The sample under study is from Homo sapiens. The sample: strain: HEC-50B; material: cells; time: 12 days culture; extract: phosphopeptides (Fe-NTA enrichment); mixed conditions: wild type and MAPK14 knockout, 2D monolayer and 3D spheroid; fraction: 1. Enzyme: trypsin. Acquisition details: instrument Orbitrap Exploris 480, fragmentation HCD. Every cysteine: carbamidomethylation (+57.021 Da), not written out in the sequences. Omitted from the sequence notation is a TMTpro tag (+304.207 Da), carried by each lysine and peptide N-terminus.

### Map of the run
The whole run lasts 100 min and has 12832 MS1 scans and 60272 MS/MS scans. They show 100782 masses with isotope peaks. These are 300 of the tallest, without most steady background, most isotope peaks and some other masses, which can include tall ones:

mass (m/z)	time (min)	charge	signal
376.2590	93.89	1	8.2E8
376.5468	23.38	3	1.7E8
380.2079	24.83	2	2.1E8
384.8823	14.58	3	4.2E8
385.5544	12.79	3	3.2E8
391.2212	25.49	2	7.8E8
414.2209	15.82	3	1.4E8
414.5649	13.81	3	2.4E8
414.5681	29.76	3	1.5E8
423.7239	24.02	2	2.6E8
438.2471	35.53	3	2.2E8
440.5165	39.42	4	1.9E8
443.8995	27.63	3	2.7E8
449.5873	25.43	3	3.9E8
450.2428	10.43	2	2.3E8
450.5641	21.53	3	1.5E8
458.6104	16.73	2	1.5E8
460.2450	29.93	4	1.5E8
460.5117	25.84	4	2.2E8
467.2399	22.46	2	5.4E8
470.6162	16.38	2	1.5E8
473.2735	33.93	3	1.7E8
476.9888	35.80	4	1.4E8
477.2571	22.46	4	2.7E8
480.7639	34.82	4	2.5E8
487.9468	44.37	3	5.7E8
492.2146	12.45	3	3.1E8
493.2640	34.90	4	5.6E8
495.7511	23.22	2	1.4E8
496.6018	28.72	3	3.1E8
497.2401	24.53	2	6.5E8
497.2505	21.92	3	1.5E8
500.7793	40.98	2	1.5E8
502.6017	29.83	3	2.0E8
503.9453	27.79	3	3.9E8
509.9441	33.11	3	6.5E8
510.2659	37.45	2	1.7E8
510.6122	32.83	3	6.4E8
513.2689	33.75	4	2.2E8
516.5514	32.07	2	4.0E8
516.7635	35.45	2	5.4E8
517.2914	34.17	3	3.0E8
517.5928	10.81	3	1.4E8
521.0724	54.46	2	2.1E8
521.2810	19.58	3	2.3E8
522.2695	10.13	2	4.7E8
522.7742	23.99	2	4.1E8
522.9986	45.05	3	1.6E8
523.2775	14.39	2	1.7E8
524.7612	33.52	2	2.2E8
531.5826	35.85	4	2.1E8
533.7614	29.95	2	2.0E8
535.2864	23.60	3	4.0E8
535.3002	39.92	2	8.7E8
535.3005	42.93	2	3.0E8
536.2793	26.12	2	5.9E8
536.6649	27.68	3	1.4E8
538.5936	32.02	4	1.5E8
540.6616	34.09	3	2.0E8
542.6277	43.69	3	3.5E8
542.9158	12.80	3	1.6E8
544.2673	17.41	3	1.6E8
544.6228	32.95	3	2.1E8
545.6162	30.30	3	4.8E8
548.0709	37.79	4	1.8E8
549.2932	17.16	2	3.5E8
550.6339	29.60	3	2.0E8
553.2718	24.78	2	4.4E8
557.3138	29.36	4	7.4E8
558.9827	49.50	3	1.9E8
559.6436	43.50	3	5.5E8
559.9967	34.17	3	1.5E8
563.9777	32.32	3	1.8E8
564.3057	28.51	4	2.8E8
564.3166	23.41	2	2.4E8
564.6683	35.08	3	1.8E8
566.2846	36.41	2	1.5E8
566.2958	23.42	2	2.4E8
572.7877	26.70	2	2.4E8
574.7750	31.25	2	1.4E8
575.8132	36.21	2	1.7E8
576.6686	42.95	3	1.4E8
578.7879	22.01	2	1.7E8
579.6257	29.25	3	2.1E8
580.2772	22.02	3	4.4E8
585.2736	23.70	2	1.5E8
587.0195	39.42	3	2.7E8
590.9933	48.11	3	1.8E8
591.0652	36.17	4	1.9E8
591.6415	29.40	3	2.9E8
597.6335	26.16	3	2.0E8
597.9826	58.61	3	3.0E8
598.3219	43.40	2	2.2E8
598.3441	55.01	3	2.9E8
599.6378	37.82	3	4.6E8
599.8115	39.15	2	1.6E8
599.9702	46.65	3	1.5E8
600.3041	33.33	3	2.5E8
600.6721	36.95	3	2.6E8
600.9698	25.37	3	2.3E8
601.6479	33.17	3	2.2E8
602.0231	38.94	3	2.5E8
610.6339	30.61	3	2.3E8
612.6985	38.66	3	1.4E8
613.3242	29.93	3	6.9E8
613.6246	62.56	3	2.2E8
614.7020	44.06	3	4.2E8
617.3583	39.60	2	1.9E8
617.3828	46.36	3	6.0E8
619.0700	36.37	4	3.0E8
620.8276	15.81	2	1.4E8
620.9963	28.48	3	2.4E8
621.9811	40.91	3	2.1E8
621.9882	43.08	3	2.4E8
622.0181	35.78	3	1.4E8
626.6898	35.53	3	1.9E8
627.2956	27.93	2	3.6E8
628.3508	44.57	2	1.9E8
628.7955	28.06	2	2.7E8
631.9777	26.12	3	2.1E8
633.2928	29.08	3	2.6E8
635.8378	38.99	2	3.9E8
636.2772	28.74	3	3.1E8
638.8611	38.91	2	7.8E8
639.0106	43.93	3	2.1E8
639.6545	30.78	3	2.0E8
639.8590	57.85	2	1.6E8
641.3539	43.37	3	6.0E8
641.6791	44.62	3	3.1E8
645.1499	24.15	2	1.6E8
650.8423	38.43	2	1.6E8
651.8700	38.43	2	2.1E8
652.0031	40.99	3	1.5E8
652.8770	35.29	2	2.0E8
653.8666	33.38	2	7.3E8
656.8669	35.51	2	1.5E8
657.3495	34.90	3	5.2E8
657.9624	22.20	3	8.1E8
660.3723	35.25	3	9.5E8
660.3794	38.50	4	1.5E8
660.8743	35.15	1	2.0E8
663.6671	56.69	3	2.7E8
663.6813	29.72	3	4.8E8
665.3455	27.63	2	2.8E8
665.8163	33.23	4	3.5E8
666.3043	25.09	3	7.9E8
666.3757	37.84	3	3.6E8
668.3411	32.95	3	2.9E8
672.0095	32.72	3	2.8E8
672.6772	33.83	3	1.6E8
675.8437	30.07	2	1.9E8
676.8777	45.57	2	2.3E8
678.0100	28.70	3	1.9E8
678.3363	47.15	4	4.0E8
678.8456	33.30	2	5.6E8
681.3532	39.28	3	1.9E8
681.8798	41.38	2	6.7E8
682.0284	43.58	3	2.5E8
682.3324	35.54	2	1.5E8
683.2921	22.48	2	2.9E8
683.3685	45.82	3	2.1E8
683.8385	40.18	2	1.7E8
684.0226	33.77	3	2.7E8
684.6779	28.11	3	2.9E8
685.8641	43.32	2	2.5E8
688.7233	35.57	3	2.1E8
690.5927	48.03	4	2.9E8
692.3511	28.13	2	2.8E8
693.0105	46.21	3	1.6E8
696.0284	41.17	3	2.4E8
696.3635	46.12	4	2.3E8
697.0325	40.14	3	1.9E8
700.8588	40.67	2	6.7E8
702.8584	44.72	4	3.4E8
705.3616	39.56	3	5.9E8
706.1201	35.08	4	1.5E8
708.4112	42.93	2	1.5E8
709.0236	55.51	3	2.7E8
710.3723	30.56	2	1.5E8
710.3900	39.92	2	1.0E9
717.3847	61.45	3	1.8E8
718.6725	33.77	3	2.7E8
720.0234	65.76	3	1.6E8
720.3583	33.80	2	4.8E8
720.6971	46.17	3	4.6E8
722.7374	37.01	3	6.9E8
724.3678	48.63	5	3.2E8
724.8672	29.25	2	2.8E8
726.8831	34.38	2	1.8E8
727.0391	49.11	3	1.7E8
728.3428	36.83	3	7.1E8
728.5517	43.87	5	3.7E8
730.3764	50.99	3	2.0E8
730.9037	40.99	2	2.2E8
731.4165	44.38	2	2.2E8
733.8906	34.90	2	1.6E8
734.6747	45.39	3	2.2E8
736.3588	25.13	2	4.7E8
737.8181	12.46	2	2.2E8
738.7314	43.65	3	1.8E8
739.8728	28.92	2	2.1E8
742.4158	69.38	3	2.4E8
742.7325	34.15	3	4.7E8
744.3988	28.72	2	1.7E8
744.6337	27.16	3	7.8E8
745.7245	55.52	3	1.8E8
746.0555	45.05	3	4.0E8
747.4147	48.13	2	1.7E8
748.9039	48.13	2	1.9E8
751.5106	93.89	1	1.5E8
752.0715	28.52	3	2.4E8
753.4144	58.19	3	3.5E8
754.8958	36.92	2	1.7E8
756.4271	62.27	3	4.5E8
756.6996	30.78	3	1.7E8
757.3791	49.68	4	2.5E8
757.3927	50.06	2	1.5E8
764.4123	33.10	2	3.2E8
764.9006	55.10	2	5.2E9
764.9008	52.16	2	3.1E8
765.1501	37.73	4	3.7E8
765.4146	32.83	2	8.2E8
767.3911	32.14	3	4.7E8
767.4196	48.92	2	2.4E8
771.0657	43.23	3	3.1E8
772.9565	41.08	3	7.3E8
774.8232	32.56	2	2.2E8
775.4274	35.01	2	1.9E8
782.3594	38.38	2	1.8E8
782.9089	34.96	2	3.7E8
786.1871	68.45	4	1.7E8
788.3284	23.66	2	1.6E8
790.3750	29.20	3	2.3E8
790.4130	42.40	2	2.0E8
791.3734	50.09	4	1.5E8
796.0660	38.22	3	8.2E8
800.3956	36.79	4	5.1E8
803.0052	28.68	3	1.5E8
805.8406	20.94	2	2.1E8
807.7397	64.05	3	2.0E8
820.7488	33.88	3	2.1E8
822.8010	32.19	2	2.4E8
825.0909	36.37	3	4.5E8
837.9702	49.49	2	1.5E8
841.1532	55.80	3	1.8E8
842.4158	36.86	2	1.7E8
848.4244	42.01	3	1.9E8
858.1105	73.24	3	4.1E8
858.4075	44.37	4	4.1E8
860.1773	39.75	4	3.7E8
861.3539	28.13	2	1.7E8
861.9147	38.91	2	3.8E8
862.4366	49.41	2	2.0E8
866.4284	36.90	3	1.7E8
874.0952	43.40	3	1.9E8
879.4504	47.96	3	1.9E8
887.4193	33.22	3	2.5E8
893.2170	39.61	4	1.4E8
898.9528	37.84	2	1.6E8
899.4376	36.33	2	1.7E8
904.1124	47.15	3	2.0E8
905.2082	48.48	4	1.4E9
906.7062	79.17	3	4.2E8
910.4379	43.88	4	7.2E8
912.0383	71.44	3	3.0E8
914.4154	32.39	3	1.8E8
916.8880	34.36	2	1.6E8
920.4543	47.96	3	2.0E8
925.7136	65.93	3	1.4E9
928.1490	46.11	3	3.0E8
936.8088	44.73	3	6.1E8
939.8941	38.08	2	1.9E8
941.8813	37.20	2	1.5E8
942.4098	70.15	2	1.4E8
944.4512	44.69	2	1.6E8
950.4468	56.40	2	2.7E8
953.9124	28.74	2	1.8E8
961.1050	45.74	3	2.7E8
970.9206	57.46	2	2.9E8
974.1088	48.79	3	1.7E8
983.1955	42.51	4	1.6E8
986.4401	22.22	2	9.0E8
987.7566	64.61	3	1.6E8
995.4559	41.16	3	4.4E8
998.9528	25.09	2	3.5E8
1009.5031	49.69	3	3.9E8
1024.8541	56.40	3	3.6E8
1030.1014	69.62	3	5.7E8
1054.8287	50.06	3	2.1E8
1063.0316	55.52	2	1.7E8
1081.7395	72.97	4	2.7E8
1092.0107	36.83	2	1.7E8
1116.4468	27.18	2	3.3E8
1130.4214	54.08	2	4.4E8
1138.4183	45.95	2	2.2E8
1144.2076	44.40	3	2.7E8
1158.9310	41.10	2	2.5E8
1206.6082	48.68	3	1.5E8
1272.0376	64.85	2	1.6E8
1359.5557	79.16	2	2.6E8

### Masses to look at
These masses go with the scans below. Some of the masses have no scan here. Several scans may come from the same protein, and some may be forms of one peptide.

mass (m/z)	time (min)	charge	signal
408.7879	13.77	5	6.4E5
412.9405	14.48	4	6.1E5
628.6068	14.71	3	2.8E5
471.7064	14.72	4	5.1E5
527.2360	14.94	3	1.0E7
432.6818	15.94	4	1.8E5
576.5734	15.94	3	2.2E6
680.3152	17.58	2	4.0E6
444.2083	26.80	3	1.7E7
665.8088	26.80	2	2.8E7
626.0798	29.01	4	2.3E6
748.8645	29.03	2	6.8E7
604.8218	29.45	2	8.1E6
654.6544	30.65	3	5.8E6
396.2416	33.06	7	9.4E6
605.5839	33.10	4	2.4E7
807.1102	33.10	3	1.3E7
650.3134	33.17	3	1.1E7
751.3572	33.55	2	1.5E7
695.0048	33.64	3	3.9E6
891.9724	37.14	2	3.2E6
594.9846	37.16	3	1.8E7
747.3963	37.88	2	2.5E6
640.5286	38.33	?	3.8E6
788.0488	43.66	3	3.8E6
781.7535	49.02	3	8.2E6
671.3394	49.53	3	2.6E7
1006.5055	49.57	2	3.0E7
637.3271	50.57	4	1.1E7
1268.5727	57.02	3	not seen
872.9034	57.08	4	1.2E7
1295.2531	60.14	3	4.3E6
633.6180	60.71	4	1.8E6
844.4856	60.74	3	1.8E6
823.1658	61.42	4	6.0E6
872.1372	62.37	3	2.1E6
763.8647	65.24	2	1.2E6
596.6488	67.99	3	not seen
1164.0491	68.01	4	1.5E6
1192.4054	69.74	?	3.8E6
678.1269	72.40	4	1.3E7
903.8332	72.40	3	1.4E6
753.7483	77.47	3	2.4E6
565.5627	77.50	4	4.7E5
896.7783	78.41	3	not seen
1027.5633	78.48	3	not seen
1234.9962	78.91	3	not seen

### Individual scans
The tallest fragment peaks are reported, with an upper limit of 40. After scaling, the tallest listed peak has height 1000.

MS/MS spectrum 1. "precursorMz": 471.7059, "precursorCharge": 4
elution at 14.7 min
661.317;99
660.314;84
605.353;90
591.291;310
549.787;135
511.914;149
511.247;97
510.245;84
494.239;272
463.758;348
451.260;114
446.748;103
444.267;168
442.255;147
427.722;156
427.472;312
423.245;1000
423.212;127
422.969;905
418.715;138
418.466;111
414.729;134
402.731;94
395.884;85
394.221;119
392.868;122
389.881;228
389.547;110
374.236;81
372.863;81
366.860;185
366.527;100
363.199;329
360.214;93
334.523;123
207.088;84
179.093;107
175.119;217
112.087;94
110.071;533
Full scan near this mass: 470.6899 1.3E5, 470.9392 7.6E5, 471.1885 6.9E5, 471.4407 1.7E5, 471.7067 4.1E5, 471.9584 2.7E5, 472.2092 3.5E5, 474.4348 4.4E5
Ion assignments: 175.12: y1 | 363.20: y3 | 494.24: y4 | 591.29: y5 | 660.31: y6-H3PO4 | 402.73: b4-H3PO4++ | 110.07: imm(H) | 112.09: imm(R-NH3)
Sequence: RHS[Phospho]HSHS[Phospho]PMSTR - fair or RHSHS[Phospho]HS[Phospho]PMSTR - speculative or RHS[Phospho]HS[Phospho]HSPMSTR - speculative
Source protein: Transformer-2 protein homolog beta (TRA2B, P62995)

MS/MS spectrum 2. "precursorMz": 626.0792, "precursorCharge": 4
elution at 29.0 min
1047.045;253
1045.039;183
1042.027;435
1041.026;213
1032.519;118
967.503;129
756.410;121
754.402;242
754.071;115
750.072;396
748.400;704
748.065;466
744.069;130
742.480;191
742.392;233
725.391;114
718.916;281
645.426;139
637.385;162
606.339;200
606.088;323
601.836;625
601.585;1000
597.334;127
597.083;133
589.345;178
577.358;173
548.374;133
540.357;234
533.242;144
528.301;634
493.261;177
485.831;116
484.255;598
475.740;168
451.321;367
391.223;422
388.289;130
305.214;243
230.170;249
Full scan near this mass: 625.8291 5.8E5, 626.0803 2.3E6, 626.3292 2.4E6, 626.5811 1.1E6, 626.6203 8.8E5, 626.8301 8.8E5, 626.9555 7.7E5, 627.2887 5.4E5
Ion assignments: 451.32: y1 | 485.83: y3++ | 637.39: y6++ | 718.92: y7++ | 533.24: b6++ | 391.22: b4-H3PO4++ | 967.50: b6-H3PO4 | 484.26: b6-H3PO4++ | 601.59: prec-H3PO4++++ | 305.21: cleaved tag | 601.84: prec-H3PO4++++ isotope
Sequence: HRNS[Phospho]ADYSSESKK - good
Source protein: Transducin-like enhancer protein 4 (TLE4, Q04727)

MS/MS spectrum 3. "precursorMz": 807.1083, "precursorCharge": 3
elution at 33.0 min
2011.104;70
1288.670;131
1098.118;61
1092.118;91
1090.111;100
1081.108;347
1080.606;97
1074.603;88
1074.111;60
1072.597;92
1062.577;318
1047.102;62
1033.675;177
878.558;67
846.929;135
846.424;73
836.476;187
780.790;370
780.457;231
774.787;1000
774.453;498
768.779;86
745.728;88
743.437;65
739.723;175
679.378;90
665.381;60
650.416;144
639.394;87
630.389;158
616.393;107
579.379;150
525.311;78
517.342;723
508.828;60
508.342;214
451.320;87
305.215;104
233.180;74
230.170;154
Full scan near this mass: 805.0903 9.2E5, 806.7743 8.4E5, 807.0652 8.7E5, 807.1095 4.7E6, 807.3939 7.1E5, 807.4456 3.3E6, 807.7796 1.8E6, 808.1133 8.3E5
Ion assignments: 451.32: y1 | 508.34: y2 | 579.38: y3 | 650.42: y4 | 836.48: y6 | 1062.58: y8 | 1288.67: y10 | 679.38: b6++ | 1033.68: b4-H3PO4 | 517.34: b4-H3PO4++ | 630.39: b6-H3PO4++ | 743.44: b8-H3PO4++ | 774.45: prec-H3PO4+++ | 305.22: cleaved tag | 774.79: prec-H3PO4+++ isotope
Sequence: RKAS[Phospho]PEPEGEAAGK - firm
Source protein: Interferon regulatory factor 2-binding protein 1 (IRF2BP1, Q8IU81)

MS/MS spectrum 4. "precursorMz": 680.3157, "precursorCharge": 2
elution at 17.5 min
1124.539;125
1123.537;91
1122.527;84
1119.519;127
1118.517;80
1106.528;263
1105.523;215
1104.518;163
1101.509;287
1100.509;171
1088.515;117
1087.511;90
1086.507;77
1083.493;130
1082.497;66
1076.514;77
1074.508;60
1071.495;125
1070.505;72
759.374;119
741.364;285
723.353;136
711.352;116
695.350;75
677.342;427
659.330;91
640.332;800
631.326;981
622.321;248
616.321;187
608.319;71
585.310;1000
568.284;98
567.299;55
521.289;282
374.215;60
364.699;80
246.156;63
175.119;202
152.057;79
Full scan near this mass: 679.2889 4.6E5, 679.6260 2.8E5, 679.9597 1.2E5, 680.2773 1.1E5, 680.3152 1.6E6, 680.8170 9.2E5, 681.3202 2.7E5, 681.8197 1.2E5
Ion assignments: 175.12: y1 | 246.16: y2 | 374.22: y3 | 585.31: y5 | 521.29: b2 | 608.32: b3 | 568.28: y5-NH3 | 741.36: y7-H3PO4 | 677.34: b4-H3PO4 | 631.33: prec-H3PO4++
Sequence: TDSS[Phospho]PNQAR - firm
Source protein: Polypyrimidine tract-binding protein 1 (PTBP1, P26599)

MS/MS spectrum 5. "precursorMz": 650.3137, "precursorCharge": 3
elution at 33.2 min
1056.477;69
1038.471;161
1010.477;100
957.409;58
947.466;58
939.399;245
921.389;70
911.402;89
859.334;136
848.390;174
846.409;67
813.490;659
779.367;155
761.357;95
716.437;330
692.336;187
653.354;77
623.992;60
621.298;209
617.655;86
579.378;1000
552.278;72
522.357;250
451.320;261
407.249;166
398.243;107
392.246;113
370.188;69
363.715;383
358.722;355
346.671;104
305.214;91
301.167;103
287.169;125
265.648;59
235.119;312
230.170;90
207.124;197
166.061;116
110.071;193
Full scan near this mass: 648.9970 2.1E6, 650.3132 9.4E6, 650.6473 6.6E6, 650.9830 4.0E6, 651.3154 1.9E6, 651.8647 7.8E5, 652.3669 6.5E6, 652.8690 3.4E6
Ion assignments: 451.32: y1 | 522.36: y2 | 579.38: y3 | 716.44: y4 | 358.72: y4++ | 813.49: y5 | 407.25: y5++ | 392.25: b1 | 552.28: b2 | 621.30: b3-H3PO4 | 692.34: b4-H3PO4 | 779.37: b5-H3PO4 | 859.33: b5-H2O | 939.40: b6-H3PO4 | 1038.47: b7-H3PO4 | 617.66: prec-H3PO4+++ | 207.12: int. PH-CO | 235.12: int. PH | 110.07: imm(H) | 305.21: cleaved tag
Sequence: SCS[Phospho]ASCVPHGAK - firm
Source protein: Tyrosine-protein kinase ABL1 (ABL1, P00519)

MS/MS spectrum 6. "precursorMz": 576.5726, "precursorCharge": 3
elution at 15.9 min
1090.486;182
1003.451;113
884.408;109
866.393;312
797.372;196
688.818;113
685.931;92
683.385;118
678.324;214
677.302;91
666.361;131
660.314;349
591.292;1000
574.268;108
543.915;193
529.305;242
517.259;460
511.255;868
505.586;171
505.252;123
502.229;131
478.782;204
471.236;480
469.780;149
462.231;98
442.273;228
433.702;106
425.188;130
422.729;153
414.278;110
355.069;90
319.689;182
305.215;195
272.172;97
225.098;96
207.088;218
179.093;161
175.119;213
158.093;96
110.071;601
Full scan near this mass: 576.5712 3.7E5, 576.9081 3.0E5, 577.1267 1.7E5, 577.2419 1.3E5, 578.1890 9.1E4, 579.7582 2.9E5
Ion assignments: 175.12: y1 | 591.29: y5 | 442.27: b1 | 529.31: b2 | 666.36: b3 | 158.09: y1-NH3 | 574.27: y5-NH3 | 660.31: y6-H3PO4 | 797.37: y7-H3PO4 | 414.28: a1 | 543.92: prec-H3PO4+++ | 110.07: imm(H) | 305.22: cleaved tag
Sequence: HSHS[Phospho]HS[Phospho]PMSTR - good
Source protein: Transformer-2 protein homolog beta (TRA2B, P62995)

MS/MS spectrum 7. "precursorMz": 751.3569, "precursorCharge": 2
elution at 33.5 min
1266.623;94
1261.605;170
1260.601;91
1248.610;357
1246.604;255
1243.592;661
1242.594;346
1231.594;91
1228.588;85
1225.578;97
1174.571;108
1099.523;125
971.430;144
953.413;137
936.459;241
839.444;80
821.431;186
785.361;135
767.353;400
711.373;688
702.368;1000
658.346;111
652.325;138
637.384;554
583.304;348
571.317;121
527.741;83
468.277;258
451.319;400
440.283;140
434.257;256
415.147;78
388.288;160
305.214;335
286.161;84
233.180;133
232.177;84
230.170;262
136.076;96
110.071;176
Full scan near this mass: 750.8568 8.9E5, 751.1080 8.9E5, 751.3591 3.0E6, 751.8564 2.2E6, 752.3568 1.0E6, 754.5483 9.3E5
Ion assignments: 451.32: y1 | 637.38: y3 | 468.28: b1 | 583.30: b2 | 821.43: y5-H3PO4 | 936.46: y6-H3PO4 | 652.33: b3-H3PO4 | 767.35: b4-H3PO4 | 953.41: b6-H3PO4 | 440.28: a1 | 702.37: prec-H3PO4++ | 136.08: imm(Y) | 305.21: cleaved tag
Sequence: YDS[Phospho]DGEK - firm
Source protein: Transducin-like enhancer protein 4 (TLE4, Q04727)

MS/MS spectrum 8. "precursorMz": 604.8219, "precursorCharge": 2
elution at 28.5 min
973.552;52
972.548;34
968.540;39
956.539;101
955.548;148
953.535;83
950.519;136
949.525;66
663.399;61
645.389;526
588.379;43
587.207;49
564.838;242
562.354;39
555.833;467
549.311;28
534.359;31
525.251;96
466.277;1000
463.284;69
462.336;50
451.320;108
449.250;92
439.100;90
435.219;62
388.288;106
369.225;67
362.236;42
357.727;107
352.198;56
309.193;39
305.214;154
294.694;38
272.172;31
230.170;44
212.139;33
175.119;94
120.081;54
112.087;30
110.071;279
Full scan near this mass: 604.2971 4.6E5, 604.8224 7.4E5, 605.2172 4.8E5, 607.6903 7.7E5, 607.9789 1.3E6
Ion assignments: 175.12: y1 | 272.17: y2 | 369.23: y3 | 466.28: y4 | 362.24: b1 | 463.28: b2 | 562.35: b3 | 352.20: y3-NH3 | 449.25: y4-NH3 | 549.31: y5-H3PO4 | 645.39: b4-H3PO4 | 534.36: a3 | 555.83: prec-H3PO4++ | 112.09: imm(R-NH3) | 305.21: cleaved tag
Sequence: GTVT[Phospho]PPPR - firm
Source protein: Tyrosine-protein kinase ABL1 (ABL1, P00519)

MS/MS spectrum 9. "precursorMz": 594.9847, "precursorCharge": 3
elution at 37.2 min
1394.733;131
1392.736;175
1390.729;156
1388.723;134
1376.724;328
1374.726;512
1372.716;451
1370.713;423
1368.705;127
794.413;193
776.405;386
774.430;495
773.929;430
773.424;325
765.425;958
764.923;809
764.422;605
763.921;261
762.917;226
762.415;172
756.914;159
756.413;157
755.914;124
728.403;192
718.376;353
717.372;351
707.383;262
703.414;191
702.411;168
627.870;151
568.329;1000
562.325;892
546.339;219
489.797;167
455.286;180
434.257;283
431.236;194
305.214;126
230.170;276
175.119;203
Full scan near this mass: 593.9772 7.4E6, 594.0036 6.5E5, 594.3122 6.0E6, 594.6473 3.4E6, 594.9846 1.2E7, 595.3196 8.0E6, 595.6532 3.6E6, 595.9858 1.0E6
Ion assignments: 175.12: y1 | 431.24: y4 | 707.38: y6 | 455.29: b3++ | 776.41: b8++ | 489.80: b4-H3PO4++ | 546.34: b5-H3PO4++ | 627.87: b6-H3PO4++ | 562.33: prec-H3PO4+++ | 305.21: cleaved tag
Sequence: GKDS[Phospho]LYAQGR - firm
Source protein: Ribosomal protein eL42-like (RPL36AL, Q969Q0)

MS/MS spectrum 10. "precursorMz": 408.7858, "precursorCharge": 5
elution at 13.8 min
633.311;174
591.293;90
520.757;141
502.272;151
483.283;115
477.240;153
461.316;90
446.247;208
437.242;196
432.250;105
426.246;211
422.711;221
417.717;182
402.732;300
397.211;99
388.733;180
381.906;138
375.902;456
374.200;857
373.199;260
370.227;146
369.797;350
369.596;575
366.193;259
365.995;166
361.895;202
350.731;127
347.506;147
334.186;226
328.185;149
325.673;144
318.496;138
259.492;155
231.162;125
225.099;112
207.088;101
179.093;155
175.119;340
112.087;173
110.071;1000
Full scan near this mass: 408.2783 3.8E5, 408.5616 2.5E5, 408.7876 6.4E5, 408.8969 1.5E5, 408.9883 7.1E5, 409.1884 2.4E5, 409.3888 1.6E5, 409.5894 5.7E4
Ion assignments: 175.12: y1 | 325.67: y5++ | 374.20: y6++ | 461.32: b1 | 231.16: b1++ | 502.27: y4-NH3 | 633.31: y5-NH3 | 477.24: y8-H3PO4++ | 520.76: y9-H3PO4++ | 402.73: b4-H3PO4++ | 446.25: b5-H3PO4++ | 207.09: int. HS-H2O | 225.10: int. HS | 110.07: imm(H) | 112.09: imm(R-NH3)
Sequence: RHS[Phospho]HSHS[Phospho]PMSTRR - tentative or RHS[Phospho]HS[Phospho]HSPMSTRR - speculative
Source protein: Transformer-2 protein homolog beta (TRA2B, P62995), if the peptide is right

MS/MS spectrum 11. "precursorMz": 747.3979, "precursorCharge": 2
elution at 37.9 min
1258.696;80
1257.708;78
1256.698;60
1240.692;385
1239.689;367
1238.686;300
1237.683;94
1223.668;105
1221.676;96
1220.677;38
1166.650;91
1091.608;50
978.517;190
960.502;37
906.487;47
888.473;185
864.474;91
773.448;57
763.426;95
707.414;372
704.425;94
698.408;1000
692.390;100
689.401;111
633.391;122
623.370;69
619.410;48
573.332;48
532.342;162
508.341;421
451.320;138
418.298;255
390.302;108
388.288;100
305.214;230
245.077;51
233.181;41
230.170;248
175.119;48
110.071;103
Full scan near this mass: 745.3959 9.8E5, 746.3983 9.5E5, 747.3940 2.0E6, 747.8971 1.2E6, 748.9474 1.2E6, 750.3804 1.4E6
Ion assignments: 451.32: y1 | 508.34: y2 | 623.37: y3 | 418.30: b1 | 532.34: b2 | 633.39: b3 | 704.43: b4 | 692.39: y4-H3PO4 | 763.43: y5-H3PO4 | 864.47: y6-H3PO4 | 978.52: y7-H3PO4 | 773.45: b5-H3PO4 | 888.47: b6-H3PO4 | 390.30: a1 | 698.41: prec-H3PO4++ | 305.21: cleaved tag
Sequence: INTAS[Phospho]DGK - firm
Source protein: Tyrosine-protein kinase ABL1 (ABL1, P00519)

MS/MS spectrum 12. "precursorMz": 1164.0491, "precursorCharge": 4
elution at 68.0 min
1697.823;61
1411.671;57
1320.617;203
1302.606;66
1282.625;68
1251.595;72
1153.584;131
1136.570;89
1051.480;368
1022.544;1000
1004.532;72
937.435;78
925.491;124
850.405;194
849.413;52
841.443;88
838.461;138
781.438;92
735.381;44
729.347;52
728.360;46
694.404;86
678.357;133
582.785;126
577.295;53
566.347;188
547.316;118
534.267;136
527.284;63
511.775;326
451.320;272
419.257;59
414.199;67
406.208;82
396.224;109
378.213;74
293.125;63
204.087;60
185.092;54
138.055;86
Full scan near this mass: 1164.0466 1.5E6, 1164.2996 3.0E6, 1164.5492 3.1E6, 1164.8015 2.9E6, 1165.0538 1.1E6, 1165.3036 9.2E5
Ion assignments: 451.32: y1 | 566.35: y2 | 694.40: y3 | 781.44: y4 | 838.46: y5 | 925.49: y6 | 1022.54: y7 | 511.78: y7++ | 1153.58: y8 | 577.30: y8++ | 1282.63: y9 | 1411.67: y10 | 419.26: b1 | 547.32: b2 | 678.36: b3 | 735.38: b4 | 850.41: b5 | 937.44: b6 | 1051.48: b7 | 1251.60: b9 | 1004.53: y7-H2O | 1320.62: b10-H3PO4 | 185.09: int. PS | 396.22: int. PGLQ | 414.20: int. QPST | 527.28: int. PSTQL
Sequence: NQMGDSNISS[Phospho]PGLQPSTQLSNLGSTETLEEMPSGSQDK - tentative or NQMGDSNISSPGLQPS[Phospho]TQLSNLGSTETLEEMPSGSQDK - speculative or NQMGDSNISSPGLQPSTQLS[Phospho]NLGSTETLEEMPSGSQDK - speculative or NQMGDSNISSPGLQPSTQLSNLGS[Phospho]TETLEEMPSGSQDK - speculative
Source protein: mRNA-decapping enzyme 1A (DCP1A, Q9NPI6)

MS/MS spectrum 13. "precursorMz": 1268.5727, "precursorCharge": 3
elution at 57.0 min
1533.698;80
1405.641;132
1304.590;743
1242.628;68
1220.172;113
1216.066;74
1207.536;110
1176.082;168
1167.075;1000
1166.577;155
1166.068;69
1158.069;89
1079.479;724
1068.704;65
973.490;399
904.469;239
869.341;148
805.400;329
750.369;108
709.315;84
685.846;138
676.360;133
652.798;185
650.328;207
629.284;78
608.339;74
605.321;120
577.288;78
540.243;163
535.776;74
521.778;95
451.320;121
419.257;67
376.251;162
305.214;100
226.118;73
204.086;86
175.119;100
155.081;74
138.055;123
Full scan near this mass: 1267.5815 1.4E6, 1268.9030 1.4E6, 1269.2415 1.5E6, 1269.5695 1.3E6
Ion assignments: 175.12: y1 | 709.32: y5 | 869.34: y6 | 1079.48: y8 | 540.24: y8++ | 1207.54: y10 | 1304.59: y11 | 652.80: y11++ | 1405.64: y12 | 1533.70: y14 | 419.26: b1 | 605.32: b3 | 676.36: b4 | 805.40: b5 | 904.47: b6 | 973.49: b7-H3PO4 | 1242.63: b10-H3PO4 | 155.08: int. PG | 226.12: int. PGA | 305.21: cleaved tag
Sequence: NGEAEVS[Phospho]PTAGAEAVSGGGSGTGATPGAPLCCTLCR - good
Source protein: Interferon regulatory factor 2-binding protein 1 (IRF2BP1, Q8IU81)

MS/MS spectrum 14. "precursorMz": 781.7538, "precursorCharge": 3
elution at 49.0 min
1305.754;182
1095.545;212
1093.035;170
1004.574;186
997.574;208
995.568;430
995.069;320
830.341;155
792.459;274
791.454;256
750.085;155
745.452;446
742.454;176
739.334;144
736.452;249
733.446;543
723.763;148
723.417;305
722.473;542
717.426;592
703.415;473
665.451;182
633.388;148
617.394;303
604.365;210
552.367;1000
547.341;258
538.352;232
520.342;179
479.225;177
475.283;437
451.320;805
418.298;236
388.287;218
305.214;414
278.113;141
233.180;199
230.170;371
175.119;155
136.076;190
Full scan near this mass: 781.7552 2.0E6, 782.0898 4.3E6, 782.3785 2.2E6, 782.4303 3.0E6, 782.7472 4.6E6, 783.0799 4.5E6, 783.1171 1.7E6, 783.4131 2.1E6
Ion assignments: 451.32: y1 | 538.35: y2 | 736.45: y4 | 633.39: b4 | 791.45: b6 | 520.34: y2-H2O | 305.21: cleaved tag
Sequence: GSALGTPAAAEPVT[Phospho]PTSK - tentative or GSALGT[Phospho]PAAAEPVTPTSK - speculative
Source protein: Tyrosine-protein kinase ABL1 (ABL1, P00519)

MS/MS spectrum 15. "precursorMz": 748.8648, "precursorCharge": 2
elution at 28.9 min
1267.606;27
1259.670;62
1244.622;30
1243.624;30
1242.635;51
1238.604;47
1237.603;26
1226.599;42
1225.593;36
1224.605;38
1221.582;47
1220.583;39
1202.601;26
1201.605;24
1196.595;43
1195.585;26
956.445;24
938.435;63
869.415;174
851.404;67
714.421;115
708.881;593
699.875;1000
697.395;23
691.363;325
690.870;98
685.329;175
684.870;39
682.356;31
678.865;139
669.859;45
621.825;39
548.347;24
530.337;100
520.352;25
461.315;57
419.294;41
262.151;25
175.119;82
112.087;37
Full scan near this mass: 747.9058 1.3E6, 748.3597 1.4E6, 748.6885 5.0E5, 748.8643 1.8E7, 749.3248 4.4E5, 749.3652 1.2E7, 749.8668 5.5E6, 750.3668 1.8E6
Ion assignments: 175.12: y1 | 262.15: y2 | 685.33: y5 | 869.42: y7 | 461.32: b1 | 851.40: y7-H2O | 938.44: y8-H3PO4 | 530.34: b2-H3PO4 | 714.42: b4-H3PO4 | 699.88: prec-H3PO4++ | 112.09: imm(R-NH3)
Sequence: RS[Phospho]PSPYYSR - tentative or RSPS[Phospho]PYYSR - tentative
Source protein: Transformer-2 protein homolog beta (TRA2B, P62995) (or a close relative)

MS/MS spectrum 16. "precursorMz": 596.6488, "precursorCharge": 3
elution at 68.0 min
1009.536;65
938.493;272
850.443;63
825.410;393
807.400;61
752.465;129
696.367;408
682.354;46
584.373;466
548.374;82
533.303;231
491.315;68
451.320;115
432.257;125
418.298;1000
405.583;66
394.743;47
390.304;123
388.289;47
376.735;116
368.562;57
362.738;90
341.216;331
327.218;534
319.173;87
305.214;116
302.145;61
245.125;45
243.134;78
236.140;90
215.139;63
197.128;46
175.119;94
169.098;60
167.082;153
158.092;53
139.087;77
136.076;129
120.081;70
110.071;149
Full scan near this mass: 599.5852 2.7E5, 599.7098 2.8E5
Ion assignments: 175.12: y1 | 319.17: y3 | 432.26: y4 | 533.30: y5 | 696.37: y6 | 825.41: y7 | 938.49: y8 | 1009.54: y9 | 418.30: b1 | 682.35: b3 | 850.44: b5 | 158.09: y1-NH3 | 245.13: y2-NH3 | 302.15: y3-NH3 | 807.40: y7-H2O | 584.37: b3-H3PO4 | 752.47: b5-H3PO4 | 390.30: a1 | 169.10: int. PA | 197.13: int. TL-H2O | 215.14: int. TL | 243.13: int. LE | 136.08: imm(Y) | 305.21: cleaved tag
Sequence: LPS[Phospho]PALEYTLGSR - firm
Source protein: Interferon regulatory factor 2-binding protein 1 (IRF2BP1, Q8IU81)

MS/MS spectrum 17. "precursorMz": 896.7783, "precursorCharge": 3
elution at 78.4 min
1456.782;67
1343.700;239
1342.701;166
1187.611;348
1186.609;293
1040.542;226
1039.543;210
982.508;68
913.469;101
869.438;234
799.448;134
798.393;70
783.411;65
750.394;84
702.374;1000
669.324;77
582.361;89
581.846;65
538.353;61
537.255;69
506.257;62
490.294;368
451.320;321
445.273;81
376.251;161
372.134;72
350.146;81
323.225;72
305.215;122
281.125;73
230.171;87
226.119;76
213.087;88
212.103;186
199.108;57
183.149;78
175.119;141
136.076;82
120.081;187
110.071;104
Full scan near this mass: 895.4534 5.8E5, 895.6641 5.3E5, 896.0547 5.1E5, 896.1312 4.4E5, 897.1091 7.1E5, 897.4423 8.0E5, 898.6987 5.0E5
Ion assignments: 175.12: y1 | 506.26: y4 | 669.32: y5 | 869.44: y7 | 1039.54: y9 | 1186.61: y10 | 1342.70: y12 | 376.25: b1 | 490.29: b2 | 702.37: b4 | 913.47: b6 | 212.10: int. NP | 213.09: int. PD | 372.13: int. PNC | 120.08: imm(F) | 136.08: imm(Y) | 305.22: cleaved tag | 1040.54: y9 isotope | 1187.61: y10 isotope | 1343.70: y12 isotope
Sequence: ANPDPNCCLGVFGLSLYTTER - firm
Source protein: Transformer-2 protein homolog beta (TRA2B, P62995)

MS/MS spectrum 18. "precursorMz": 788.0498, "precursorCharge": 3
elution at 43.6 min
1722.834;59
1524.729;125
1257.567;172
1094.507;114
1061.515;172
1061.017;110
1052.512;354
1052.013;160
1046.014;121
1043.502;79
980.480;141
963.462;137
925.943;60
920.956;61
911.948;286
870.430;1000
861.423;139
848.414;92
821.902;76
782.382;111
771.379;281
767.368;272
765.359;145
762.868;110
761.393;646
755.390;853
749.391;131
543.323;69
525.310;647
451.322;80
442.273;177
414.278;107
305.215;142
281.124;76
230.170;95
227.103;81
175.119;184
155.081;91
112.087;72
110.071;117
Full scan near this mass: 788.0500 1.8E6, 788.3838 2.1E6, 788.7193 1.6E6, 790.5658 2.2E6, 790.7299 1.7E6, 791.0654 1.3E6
Ion assignments: 175.12: y1 | 767.37: y7 | 980.48: y9 | 771.38: y14++ | 821.90: y15++ | 870.43: y16++ | 442.27: b1 | 1094.51: b17++ | 963.46: y9-NH3 | 1257.57: y11-NH3 | 1524.73: y14-NH3 | 762.87: y14-NH3++ | 1722.83: y16-NH3 | 861.42: y16-H2O++ | 911.95: y17-H3PO4++ | 525.31: b2-H3PO4 | 414.28: a1 | 755.39: prec-H3PO4+++ | 155.08: int. PG | 110.07: imm(H) | 112.09: imm(R-NH3) | 305.22: cleaved tag
Sequence: HT[Phospho]PTPGIYMGRPTYGSSR - fair or HTPT[Phospho]PGIYMGRPTYGSSR - speculative
Source protein: Transformer-2 protein homolog beta (TRA2B, P62995)

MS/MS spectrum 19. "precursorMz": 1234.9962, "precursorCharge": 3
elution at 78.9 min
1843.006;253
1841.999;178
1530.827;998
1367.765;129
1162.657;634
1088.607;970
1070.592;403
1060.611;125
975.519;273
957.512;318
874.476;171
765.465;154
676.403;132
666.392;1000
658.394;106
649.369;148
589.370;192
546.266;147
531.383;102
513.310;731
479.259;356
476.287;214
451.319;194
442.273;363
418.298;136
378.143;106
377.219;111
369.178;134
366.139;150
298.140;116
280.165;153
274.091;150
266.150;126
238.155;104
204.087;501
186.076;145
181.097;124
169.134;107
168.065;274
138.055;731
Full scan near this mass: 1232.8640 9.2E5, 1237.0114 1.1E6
Ion assignments: 666.39: y6 | 765.47: y7 | 1162.66: y11 | 1530.83: y15 | 1842.00: y18 | 442.27: b1 | 513.31: b2 | 874.48: b5 | 975.52: b6 | 1088.61: b7 | 649.37: y6-NH3 | 957.51: b6-H2O | 479.26: b6-H2O++ | 1070.59: b7-H2O | 1367.77: b10-H3PO4 | 1060.61: a7 | 298.14: int. PAE | 369.18: int. PAEA | 378.14: int. PLS[Phospho] | 1843.01: y18 isotope
Sequence: HAPTYTIPLS[Phospho]PVLSPTLPAEAPTAQVPPSLPR - tentative or HAPTYTIPLSPVLS[Phospho]PTLPAEAPTAQVPPSLPR - speculative
Source protein: mRNA-decapping enzyme 1A (DCP1A, Q9NPI6)

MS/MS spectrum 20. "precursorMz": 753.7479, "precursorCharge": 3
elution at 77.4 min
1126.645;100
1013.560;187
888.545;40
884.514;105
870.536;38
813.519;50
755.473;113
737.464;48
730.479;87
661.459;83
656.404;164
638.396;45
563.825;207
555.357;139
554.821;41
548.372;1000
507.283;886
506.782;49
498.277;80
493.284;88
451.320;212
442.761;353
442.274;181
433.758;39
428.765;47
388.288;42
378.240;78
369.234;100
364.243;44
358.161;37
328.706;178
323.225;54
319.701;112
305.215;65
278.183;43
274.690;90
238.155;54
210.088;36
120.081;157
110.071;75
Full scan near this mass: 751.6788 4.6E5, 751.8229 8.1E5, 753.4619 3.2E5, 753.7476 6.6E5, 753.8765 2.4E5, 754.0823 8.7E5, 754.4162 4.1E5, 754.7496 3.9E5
Ion assignments: 451.32: y1 | 548.37: y2 | 274.69: y2++ | 661.46: y3 | 442.27: b1 | 555.36: b2 | 278.18: b2++ | 656.40: b3 | 328.71: b3++ | 755.47: b4 | 378.24: b4++ | 884.51: b5 | 442.76: b5++ | 1013.56: b6 | 507.28: b6++ | 1126.65: b7 | 563.83: b7++ | 730.48: y4-H3PO4 | 888.55: y6-H3PO4 | 638.40: b3-H2O | 319.70: b3-H2O++ | 737.46: b4-H2O | 369.23: b4-H2O++ | 433.76: b5-H2O++ | 498.28: b6-H2O++ | 554.82: b7-H2O++ | 358.16: int. VEE | 110.07: imm(H) | 120.08: imm(F) | 305.22: cleaved tag
Sequence: HLTVEELFGTS[Phospho]LPK - good or HLTVEELFGT[Phospho]SLPK - speculative
Source protein: mRNA-decapping enzyme 1A (DCP1A, Q9NPI6)

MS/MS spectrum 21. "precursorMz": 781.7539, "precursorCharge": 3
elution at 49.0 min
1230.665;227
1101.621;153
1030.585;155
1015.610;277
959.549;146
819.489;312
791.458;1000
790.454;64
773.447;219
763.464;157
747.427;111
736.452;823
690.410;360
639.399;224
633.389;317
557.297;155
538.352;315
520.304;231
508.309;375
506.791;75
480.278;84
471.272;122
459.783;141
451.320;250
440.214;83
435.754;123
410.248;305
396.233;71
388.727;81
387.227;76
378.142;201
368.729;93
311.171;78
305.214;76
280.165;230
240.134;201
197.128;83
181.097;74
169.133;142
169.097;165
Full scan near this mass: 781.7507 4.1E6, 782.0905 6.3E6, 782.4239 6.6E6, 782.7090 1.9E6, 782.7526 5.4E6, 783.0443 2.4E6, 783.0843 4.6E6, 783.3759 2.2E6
Ion assignments: 451.32: y1 | 538.35: y2 | 639.40: y3 | 736.45: y4 | 368.73: y4++ | 557.30: y7++ | 520.30: b3 | 633.39: b4 | 690.41: b5 | 791.46: b6 | 959.55: b8 | 1030.59: b9 | 1101.62: b10 | 1230.67: b11 | 819.49: y5-H3PO4 | 410.25: y5-H3PO4++ | 459.78: y6-H3PO4++ | 1015.61: y7-H3PO4 | 508.31: y7-H3PO4++ | 773.45: b6-H2O | 763.46: a6 | 169.10: int. PA | 169.13: int. PV-CO | 197.13: int. PV | 240.13: int. PAA | 311.17: int. PAAA | 378.14: int. PVT[Phospho] | 440.21: int. PAAAE | 305.21: cleaved tag
Sequence: GSALGTPAAAEPVT[Phospho]PTSK - firm
Source protein: Tyrosine-protein kinase ABL1 (ABL1, P00519)

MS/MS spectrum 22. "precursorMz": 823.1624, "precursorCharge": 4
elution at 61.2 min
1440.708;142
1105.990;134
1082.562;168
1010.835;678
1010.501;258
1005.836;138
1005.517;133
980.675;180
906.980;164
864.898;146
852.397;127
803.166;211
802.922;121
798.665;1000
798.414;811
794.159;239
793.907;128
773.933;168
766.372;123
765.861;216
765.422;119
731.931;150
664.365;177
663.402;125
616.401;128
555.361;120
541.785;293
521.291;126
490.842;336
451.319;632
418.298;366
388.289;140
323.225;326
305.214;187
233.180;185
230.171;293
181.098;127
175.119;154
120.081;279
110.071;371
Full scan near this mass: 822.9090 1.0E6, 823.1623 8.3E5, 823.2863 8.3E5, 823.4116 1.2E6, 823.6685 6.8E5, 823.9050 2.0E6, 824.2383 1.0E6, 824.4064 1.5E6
Ion assignments: 451.32: y1 | 980.68: y3 | 490.84: y3++ | 555.36: y4++ | 663.40: y6++ | 731.93: y7++ | 418.30: b1 | 664.37: b3 | 1082.56: b6 | 541.79: b6++ | 765.86: b10++ | 864.90: b12-H3PO4++ | 1105.99: b16-H3PO4++ | 798.41: prec-H3PO4++++ | 110.07: imm(H) | 120.08: imm(F) | 305.21: cleaved tag | 798.67: prec-H3PO4++++ isotope
Sequence: LMDRFDFGEDS[Phospho]EHSEEPKK as its M+1 isotope - good
Source protein: SR-related and CTD-associated factor 8 (SCAF8, Q9UPN6)

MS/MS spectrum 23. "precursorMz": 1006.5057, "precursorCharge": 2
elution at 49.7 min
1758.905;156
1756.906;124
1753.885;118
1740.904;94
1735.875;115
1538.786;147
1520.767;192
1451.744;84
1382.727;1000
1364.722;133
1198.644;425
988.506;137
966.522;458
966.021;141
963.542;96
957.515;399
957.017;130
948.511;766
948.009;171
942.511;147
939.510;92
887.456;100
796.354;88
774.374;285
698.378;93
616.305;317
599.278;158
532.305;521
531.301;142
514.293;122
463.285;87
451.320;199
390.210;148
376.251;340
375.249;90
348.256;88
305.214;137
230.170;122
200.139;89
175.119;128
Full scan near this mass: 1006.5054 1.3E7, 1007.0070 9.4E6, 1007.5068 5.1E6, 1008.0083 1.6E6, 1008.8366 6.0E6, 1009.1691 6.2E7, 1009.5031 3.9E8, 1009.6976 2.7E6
Ion assignments: 175.12: y1 | 390.21: y3 | 616.31: y5 | 774.37: y7 | 887.46: y8 | 988.51: y9 | 1198.64: y11 | 1382.73: y13 | 376.25: b1 | 463.29: b2 | 599.28: y5-NH3 | 1364.72: y13-H2O | 1451.74: y14-H3PO4 | 1538.79: y15-H3PO4 | 532.31: b3-H3PO4 | 796.35: b5-H2O | 348.26: a1 | 957.52: prec-H3PO4++ | 305.21: cleaved tag
Sequence: ASS[Phospho]PSPLTIGTPESQR - firm
Source protein: mRNA-decapping enzyme 1A (DCP1A, Q9NPI6)

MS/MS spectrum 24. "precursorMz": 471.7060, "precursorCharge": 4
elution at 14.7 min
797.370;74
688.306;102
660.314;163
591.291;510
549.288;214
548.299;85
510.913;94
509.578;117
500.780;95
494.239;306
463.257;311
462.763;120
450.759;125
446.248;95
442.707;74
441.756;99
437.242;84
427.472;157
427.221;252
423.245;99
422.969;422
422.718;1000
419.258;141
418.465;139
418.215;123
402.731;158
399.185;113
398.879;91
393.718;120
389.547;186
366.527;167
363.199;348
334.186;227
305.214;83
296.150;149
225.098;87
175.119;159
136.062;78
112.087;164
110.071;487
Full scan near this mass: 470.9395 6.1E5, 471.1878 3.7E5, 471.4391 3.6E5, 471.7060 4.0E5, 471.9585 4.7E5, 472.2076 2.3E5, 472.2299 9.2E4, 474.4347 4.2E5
Ion assignments: 175.12: y1 | 363.20: y3 | 494.24: y4 | 591.29: y5 | 296.15: y5++ | 660.31: y6-H3PO4 | 797.37: y7-H3PO4 | 402.73: b4-H3PO4++ | 446.25: b5-H3PO4++ | 110.07: imm(H) | 112.09: imm(R-NH3) | 305.21: cleaved tag
Sequence: RHS[Phospho]HSHS[Phospho]PMSTR - firm
Source protein: Transformer-2 protein homolog beta (TRA2B, P62995)

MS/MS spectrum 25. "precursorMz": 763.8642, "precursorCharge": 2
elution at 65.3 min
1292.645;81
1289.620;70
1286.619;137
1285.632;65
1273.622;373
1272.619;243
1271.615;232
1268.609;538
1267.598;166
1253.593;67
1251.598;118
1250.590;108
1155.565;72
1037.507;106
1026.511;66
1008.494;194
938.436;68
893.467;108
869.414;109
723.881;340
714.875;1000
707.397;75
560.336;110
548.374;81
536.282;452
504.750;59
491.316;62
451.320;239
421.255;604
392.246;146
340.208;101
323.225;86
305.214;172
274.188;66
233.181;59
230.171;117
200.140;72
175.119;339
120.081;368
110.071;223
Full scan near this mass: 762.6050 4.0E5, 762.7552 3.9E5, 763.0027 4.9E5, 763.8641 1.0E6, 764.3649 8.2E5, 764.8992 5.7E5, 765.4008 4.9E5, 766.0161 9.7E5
Ion assignments: 175.12: y1 | 274.19: y2 | 421.26: y3 | 536.28: y4 | 869.41: y7 | 392.25: b1 | 491.32: b2 | 938.44: y8-H3PO4 | 1037.51: y9-H3PO4 | 560.34: b3-H3PO4 | 893.47: b6-H3PO4 | 1008.49: b7-H3PO4 | 1155.57: b8-H3PO4 | 714.88: prec-H3PO4++ | 120.08: imm(F) | 305.21: cleaved tag
Sequence: SVS[Phospho]FADDFVR - firm
Source protein: Serpin H1 (SERPINH1, P50454)

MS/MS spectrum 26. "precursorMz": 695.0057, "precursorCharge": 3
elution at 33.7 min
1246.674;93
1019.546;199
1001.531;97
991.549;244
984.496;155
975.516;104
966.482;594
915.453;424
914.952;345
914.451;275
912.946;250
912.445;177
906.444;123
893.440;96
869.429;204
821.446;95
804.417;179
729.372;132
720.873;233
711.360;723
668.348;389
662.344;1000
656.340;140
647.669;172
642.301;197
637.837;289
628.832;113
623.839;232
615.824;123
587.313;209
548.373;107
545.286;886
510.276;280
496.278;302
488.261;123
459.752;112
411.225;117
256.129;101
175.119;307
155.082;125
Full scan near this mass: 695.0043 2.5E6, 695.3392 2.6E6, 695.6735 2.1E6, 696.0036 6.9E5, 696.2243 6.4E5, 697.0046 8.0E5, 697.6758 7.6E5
Ion assignments: 175.12: y1 | 545.29: y5 | 821.45: b5 | 411.23: b5++ | 459.75: b6++ | 1019.55: b7 | 510.28: b7++ | 587.31: b9++ | 637.84: b10++ | 711.36: y7-H3PO4 | 869.43: y9-H3PO4 | 966.48: y10-H3PO4 | 804.42: b5-NH3 | 1001.53: b7-H2O | 628.83: b10-H2O++ | 720.87: b12-H3PO4++ | 991.55: a7 | 662.34: prec-H3PO4+++ | 155.08: int. GP | 256.13: int. GPT
Sequence: RDTSGPTPGTPS[Phospho]PAMAR - fair or RDTSGPTPGT[Phospho]PSPAMAR - speculative
Source protein: Proline-rich protein 36 (PRR36, Q9H6K5)

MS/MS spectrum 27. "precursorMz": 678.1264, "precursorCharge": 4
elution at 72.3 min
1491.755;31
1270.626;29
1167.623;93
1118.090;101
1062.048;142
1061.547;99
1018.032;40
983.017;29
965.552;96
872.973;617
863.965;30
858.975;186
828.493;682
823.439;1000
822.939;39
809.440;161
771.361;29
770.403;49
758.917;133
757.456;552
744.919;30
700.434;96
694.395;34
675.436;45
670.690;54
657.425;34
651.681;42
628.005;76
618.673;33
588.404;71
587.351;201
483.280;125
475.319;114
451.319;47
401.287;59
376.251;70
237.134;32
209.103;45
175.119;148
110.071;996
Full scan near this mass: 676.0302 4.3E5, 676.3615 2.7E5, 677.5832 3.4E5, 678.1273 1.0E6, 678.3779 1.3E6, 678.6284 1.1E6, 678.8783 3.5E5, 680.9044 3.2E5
Ion assignments: 175.12: y1 | 401.29: y3 | 587.35: y5 | 700.43: y6 | 757.46: y7 | 828.49: y8 | 965.55: y9 | 483.28: y9++ | 1018.03: y18++ | 1061.55: y19++ | 1118.09: y20++ | 1167.62: y21++ | 376.25: b1 | 475.32: b2 | 588.40: b3 | 675.44: b4 | 694.40: b10++ | 758.92: b11++ | 823.44: b12++ | 872.97: b13++ | 628.01: b14+++ | 651.68: b15+++ | 670.69: b16+++ | 770.40: b19+++ | 657.43: b4-H2O | 863.97: b13-H2O++ | 209.10: int. HA | 237.13: int. VH | 110.07: imm(H) | 1062.05: y19++ isotope
Sequence: AVLSAEQLRDEEVHAGLGELLR - firm
Source protein: Serpin H1 (SERPINH1, P50454)

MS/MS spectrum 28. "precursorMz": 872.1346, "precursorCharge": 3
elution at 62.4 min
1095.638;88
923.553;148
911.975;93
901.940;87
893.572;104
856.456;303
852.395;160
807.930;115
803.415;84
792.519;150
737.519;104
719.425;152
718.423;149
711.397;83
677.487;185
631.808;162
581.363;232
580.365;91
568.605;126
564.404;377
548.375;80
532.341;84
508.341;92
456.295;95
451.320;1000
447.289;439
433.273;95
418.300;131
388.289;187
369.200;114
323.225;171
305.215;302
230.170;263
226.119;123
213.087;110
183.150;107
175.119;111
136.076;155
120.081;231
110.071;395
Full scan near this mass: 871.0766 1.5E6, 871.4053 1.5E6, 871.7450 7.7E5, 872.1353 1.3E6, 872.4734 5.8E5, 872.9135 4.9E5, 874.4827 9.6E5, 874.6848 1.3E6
Ion assignments: 451.32: y1 | 564.40: y2 | 677.49: y3 | 792.52: y4 | 923.55: y5 | 1095.64: y7 | 737.52: b1 | 803.42: y12-H2O++ | 893.57: b3-H3PO4 | 447.29: b3-H3PO4++ | 711.40: b8-H3PO4++ | 305.22: cleaved tag
Sequence: KSS[Phospho]PQSTDTAMDLLK - good or KSSPQS[Phospho]TDTAMDLLK - speculative
Source protein: HMG domain-containing protein 4 (HMGXB4, Q9UGU5)

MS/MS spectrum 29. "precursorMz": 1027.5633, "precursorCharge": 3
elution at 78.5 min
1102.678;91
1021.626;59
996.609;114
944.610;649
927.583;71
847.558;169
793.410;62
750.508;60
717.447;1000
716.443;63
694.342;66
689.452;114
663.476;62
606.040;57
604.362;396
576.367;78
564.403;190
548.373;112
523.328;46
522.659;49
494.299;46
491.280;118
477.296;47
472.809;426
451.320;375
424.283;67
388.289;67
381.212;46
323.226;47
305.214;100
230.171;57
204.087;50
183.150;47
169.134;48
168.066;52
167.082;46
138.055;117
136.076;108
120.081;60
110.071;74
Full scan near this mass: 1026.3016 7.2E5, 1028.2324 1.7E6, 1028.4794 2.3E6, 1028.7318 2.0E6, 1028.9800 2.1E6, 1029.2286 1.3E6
Ion assignments: 451.32: y1 | 564.40: y2 | 663.48: y3 | 750.51: y4 | 847.56: y5 | 424.28: y5++ | 944.61: y6 | 472.81: y6++ | 523.33: y7++ | 1102.68: y8 | 491.28: b2 | 604.36: b3 | 717.45: b4 | 927.58: b6 | 996.61: b7-H3PO4 | 576.37: a3 | 689.45: a4 | 381.21: int. PPSV | 494.30: int. PPSVL | 305.21: cleaved tag
Sequence: GELIPIS[Phospho]PSTEVGGSGIGTPPSVLK - good
Source protein: Myb-related protein B (MYBL2, P10244)

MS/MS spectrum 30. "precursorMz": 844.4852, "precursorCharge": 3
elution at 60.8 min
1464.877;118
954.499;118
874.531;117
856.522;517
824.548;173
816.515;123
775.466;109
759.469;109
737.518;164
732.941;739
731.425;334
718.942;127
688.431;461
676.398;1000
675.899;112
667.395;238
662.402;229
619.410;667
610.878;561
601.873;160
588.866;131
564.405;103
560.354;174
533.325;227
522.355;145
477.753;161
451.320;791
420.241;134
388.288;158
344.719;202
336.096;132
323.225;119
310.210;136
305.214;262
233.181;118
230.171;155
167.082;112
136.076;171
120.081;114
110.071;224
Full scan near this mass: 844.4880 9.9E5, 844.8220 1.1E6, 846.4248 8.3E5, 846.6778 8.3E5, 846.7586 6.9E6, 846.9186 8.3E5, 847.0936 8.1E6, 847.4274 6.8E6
Ion assignments: 451.32: y1 | 522.36: y2 | 619.41: y3 | 310.21: y3++ | 954.50: y6 | 477.75: y6++ | 737.52: b1 | 824.55: b2 | 560.35: b5++ | 610.88: b6++ | 676.40: b7++ | 1464.88: b8 | 732.94: b8++ | 688.43: y4-H3PO4 | 344.72: y4-H3PO4++ | 759.47: y5-H3PO4 | 856.52: y6-H3PO4 | 601.87: b6-H2O++ | 667.40: b7-H2O++ | 336.10: int. PAS[Phospho] | 305.21: cleaved tag
Sequence: KSPPTTMLLPAS[Phospho]PAK - firm
Source protein: HMG domain-containing protein 4 (HMGXB4, Q9UGU5)

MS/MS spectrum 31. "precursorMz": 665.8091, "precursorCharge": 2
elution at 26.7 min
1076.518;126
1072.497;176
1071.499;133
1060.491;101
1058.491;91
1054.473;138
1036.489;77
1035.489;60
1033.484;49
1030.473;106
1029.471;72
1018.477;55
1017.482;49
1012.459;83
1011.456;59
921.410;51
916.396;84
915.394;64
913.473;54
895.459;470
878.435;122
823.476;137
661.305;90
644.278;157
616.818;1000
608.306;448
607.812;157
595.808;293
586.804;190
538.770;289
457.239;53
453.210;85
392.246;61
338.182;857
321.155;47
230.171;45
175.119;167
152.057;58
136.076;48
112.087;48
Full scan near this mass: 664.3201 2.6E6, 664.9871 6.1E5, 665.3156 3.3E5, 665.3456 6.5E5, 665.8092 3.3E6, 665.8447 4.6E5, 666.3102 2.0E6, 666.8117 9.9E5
Ion assignments: 175.12: y1 | 338.18: y2 | 453.21: y3 | 392.25: b1 | 321.16: y2-NH3 | 895.46: b5-H3PO4 | 616.82: prec-H3PO4++ | 112.09: imm(R-NH3) | 136.08: imm(Y)
Sequence: SYS[Phospho]RDYR - good
Source protein: Transformer-2 protein homolog beta (TRA2B, P62995)

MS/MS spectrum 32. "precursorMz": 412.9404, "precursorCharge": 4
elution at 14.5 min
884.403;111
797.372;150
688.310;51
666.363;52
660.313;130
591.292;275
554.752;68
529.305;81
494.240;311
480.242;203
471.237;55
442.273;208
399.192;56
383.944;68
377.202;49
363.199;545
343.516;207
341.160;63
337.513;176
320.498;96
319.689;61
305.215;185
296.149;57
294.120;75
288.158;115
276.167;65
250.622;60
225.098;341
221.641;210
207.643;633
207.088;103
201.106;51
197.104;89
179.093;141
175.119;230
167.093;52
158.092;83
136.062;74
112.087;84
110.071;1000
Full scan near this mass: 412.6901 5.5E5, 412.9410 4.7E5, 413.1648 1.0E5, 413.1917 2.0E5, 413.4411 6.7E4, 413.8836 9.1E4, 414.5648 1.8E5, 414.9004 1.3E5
Ion assignments: 175.12: y1 | 276.17: y2 | 363.20: y3 | 494.24: y4 | 591.29: y5 | 296.15: y5++ | 442.27: b1 | 221.64: b1++ | 529.31: b2 | 666.36: b3 | 377.20: b4++ | 158.09: y1-NH3 | 660.31: y6-H3PO4 | 797.37: y7-H3PO4 | 399.19: y7-H3PO4++ | 884.40: y8-H3PO4 | 554.75: y10-H3PO4++ | 480.24: b6-H3PO4++ | 197.10: int. SH-CO | 207.09: int. SH-H2O | 225.10: int. SH | 110.07: imm(H) | 112.09: imm(R-NH3) | 305.22: cleaved tag
Sequence: HSHSHS[Phospho]PMSTR as its M+1 isotope - firm
Source protein: Transformer-2 protein homolog beta (TRA2B, P62995)

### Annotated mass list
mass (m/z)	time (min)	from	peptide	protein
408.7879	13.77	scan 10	RHS[Phospho]HSHS[Phospho]PMSTRR (uncertain)	TRA2B, if the peptide is right
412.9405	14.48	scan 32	HSHSHS[Phospho]PMSTR as its M+1 isotope	TRA2B
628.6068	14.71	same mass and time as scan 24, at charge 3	RHS[Phospho]HSHS[Phospho]PMSTR	TRA2B
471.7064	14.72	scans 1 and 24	RHS[Phospho]HSHS[Phospho]PMSTR	TRA2B
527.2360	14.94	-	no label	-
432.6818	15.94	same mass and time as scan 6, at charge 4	HSHS[Phospho]HS[Phospho]PMSTR	TRA2B
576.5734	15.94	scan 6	HSHS[Phospho]HS[Phospho]PMSTR	TRA2B
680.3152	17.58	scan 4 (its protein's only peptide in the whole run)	TDSS[Phospho]PNQAR	PTBP1 (rests on one peptide)
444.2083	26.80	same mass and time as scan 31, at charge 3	SYS[Phospho]RDYR	TRA2B
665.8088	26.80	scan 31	SYS[Phospho]RDYR	TRA2B
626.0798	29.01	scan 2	HRNS[Phospho]ADYSSESKK	TLE4
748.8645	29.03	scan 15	RS[Phospho]PSPYYSR (site uncertain)	TRA2B (or a close relative)
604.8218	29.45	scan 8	GTVT[Phospho]PPPR	ABL1
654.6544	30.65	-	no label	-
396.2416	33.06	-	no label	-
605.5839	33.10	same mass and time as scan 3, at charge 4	RKAS[Phospho]PEPEGEAAGK	IRF2BP1
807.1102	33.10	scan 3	RKAS[Phospho]PEPEGEAAGK	IRF2BP1
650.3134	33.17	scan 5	SCS[Phospho]ASCVPHGAK	ABL1
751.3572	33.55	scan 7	YDS[Phospho]DGEK	TLE4
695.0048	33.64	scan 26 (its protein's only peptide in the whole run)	RDTSGPTPGTPS[Phospho]PAMAR (site uncertain)	PRR36 (rests on one peptide)
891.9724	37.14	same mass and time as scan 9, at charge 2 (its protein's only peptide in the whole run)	GKDS[Phospho]LYAQGR	RPL36AL (rests on one peptide)
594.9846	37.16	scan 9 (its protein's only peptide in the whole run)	GKDS[Phospho]LYAQGR	RPL36AL (rests on one peptide)
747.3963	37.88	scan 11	INTAS[Phospho]DGK	ABL1
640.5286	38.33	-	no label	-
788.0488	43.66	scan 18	HT[Phospho]PTPGIYMGRPTYGSSR (site uncertain)	TRA2B
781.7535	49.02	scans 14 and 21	GSALGTPAAAEPVT[Phospho]PTSK	ABL1
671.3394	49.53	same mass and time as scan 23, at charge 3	ASS[Phospho]PSPLTIGTPESQR	DCP1A
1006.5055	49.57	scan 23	ASS[Phospho]PSPLTIGTPESQR	DCP1A
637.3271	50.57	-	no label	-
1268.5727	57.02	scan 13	NGEAEVS[Phospho]PTAGAEAVSGGGSGTGATPGAPLCCTLCR	IRF2BP1
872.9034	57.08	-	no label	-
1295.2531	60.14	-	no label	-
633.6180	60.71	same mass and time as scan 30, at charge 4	KSPPTTMLLPAS[Phospho]PAK	HMGXB4
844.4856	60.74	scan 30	KSPPTTMLLPAS[Phospho]PAK	HMGXB4
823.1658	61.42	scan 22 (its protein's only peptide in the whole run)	LMDRFDFGEDS[Phospho]EHSEEPKK as its M+1 isotope	SCAF8 (rests on one peptide)
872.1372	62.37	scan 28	KSS[Phospho]PQSTDTAMDLLK (site uncertain)	HMGXB4
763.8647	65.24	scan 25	SVS[Phospho]FADDFVR	SERPINH1
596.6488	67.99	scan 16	LPS[Phospho]PALEYTLGSR	IRF2BP1
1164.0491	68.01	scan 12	NQMGDSNISS[Phospho]PGLQPSTQLSNLGSTETLEEMPSGSQDK (site uncertain)	DCP1A
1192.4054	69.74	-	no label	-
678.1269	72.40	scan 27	AVLSAEQLRDEEVHAGLGELLR	SERPINH1
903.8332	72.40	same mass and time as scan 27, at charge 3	AVLSAEQLRDEEVHAGLGELLR	SERPINH1
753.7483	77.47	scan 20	HLTVEELFGTS[Phospho]LPK (site uncertain)	DCP1A
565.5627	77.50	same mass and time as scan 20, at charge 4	HLTVEELFGTS[Phospho]LPK (site uncertain)	DCP1A
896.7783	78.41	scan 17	ANPDPNCCLGVFGLSLYTTER	TRA2B
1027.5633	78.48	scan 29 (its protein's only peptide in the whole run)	GELIPIS[Phospho]PSTEVGGSGIGTPPSVLK	MYBL2 (rests on one peptide)
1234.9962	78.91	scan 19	HAPTYTIPLS[Phospho]PVLSPTLPAEAPTAQVPPSLPR (site uncertain)	DCP1A

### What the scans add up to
- Scans 1, 6, 15, 17, 18, 24, 31 and 32: 6 peptides of Transformer-2 protein homolog beta (TRA2B, P62995). These scans cover residues 85-91, 93-104, 112-132, 200-217 and 263-271 of its 288 residues. 1 of the peptides could also come from a close relative. Scan 10 may belong here too.
- Scans 2 and 7: 2 peptides of Transducin-like enhancer protein 4 (TLE4, Q04727). These scans cover residues 219-231 and 243-249 of its 773 residues.
- Scans 3, 13 and 16: 3 peptides of Interferon regulatory factor 2-binding protein 1 (IRF2BP1, Q8IU81). These scans cover residues 123-135, 381-394 and 472-507 of its 584 residues.
- Scans 5, 8, 11, 14 and 21: 4 peptides of Tyrosine-protein kinase ABL1 (ABL1, P00519). These scans cover residues 176-183, 716-727, 778-785 and 839-856 of its 1130 residues.
- Scans 12, 19, 20 and 23: 4 peptides of mRNA-decapping enzyme 1A (DCP1A, Q9NPI6). These scans cover residues 171-208, 216-229, 306-337 and 521-536 of its 582 residues.
- Scans 25 and 27: 2 peptides of Serpin H1 (SERPINH1, P50454). These scans cover residues 95-116 and 139-148 of its 418 residues.
- Scans 28 and 30: 2 peptides of HMG domain-containing protein 4 (HMGXB4, Q9UGU5). These scans cover residues 100-114 and 501-515 of its 601 residues.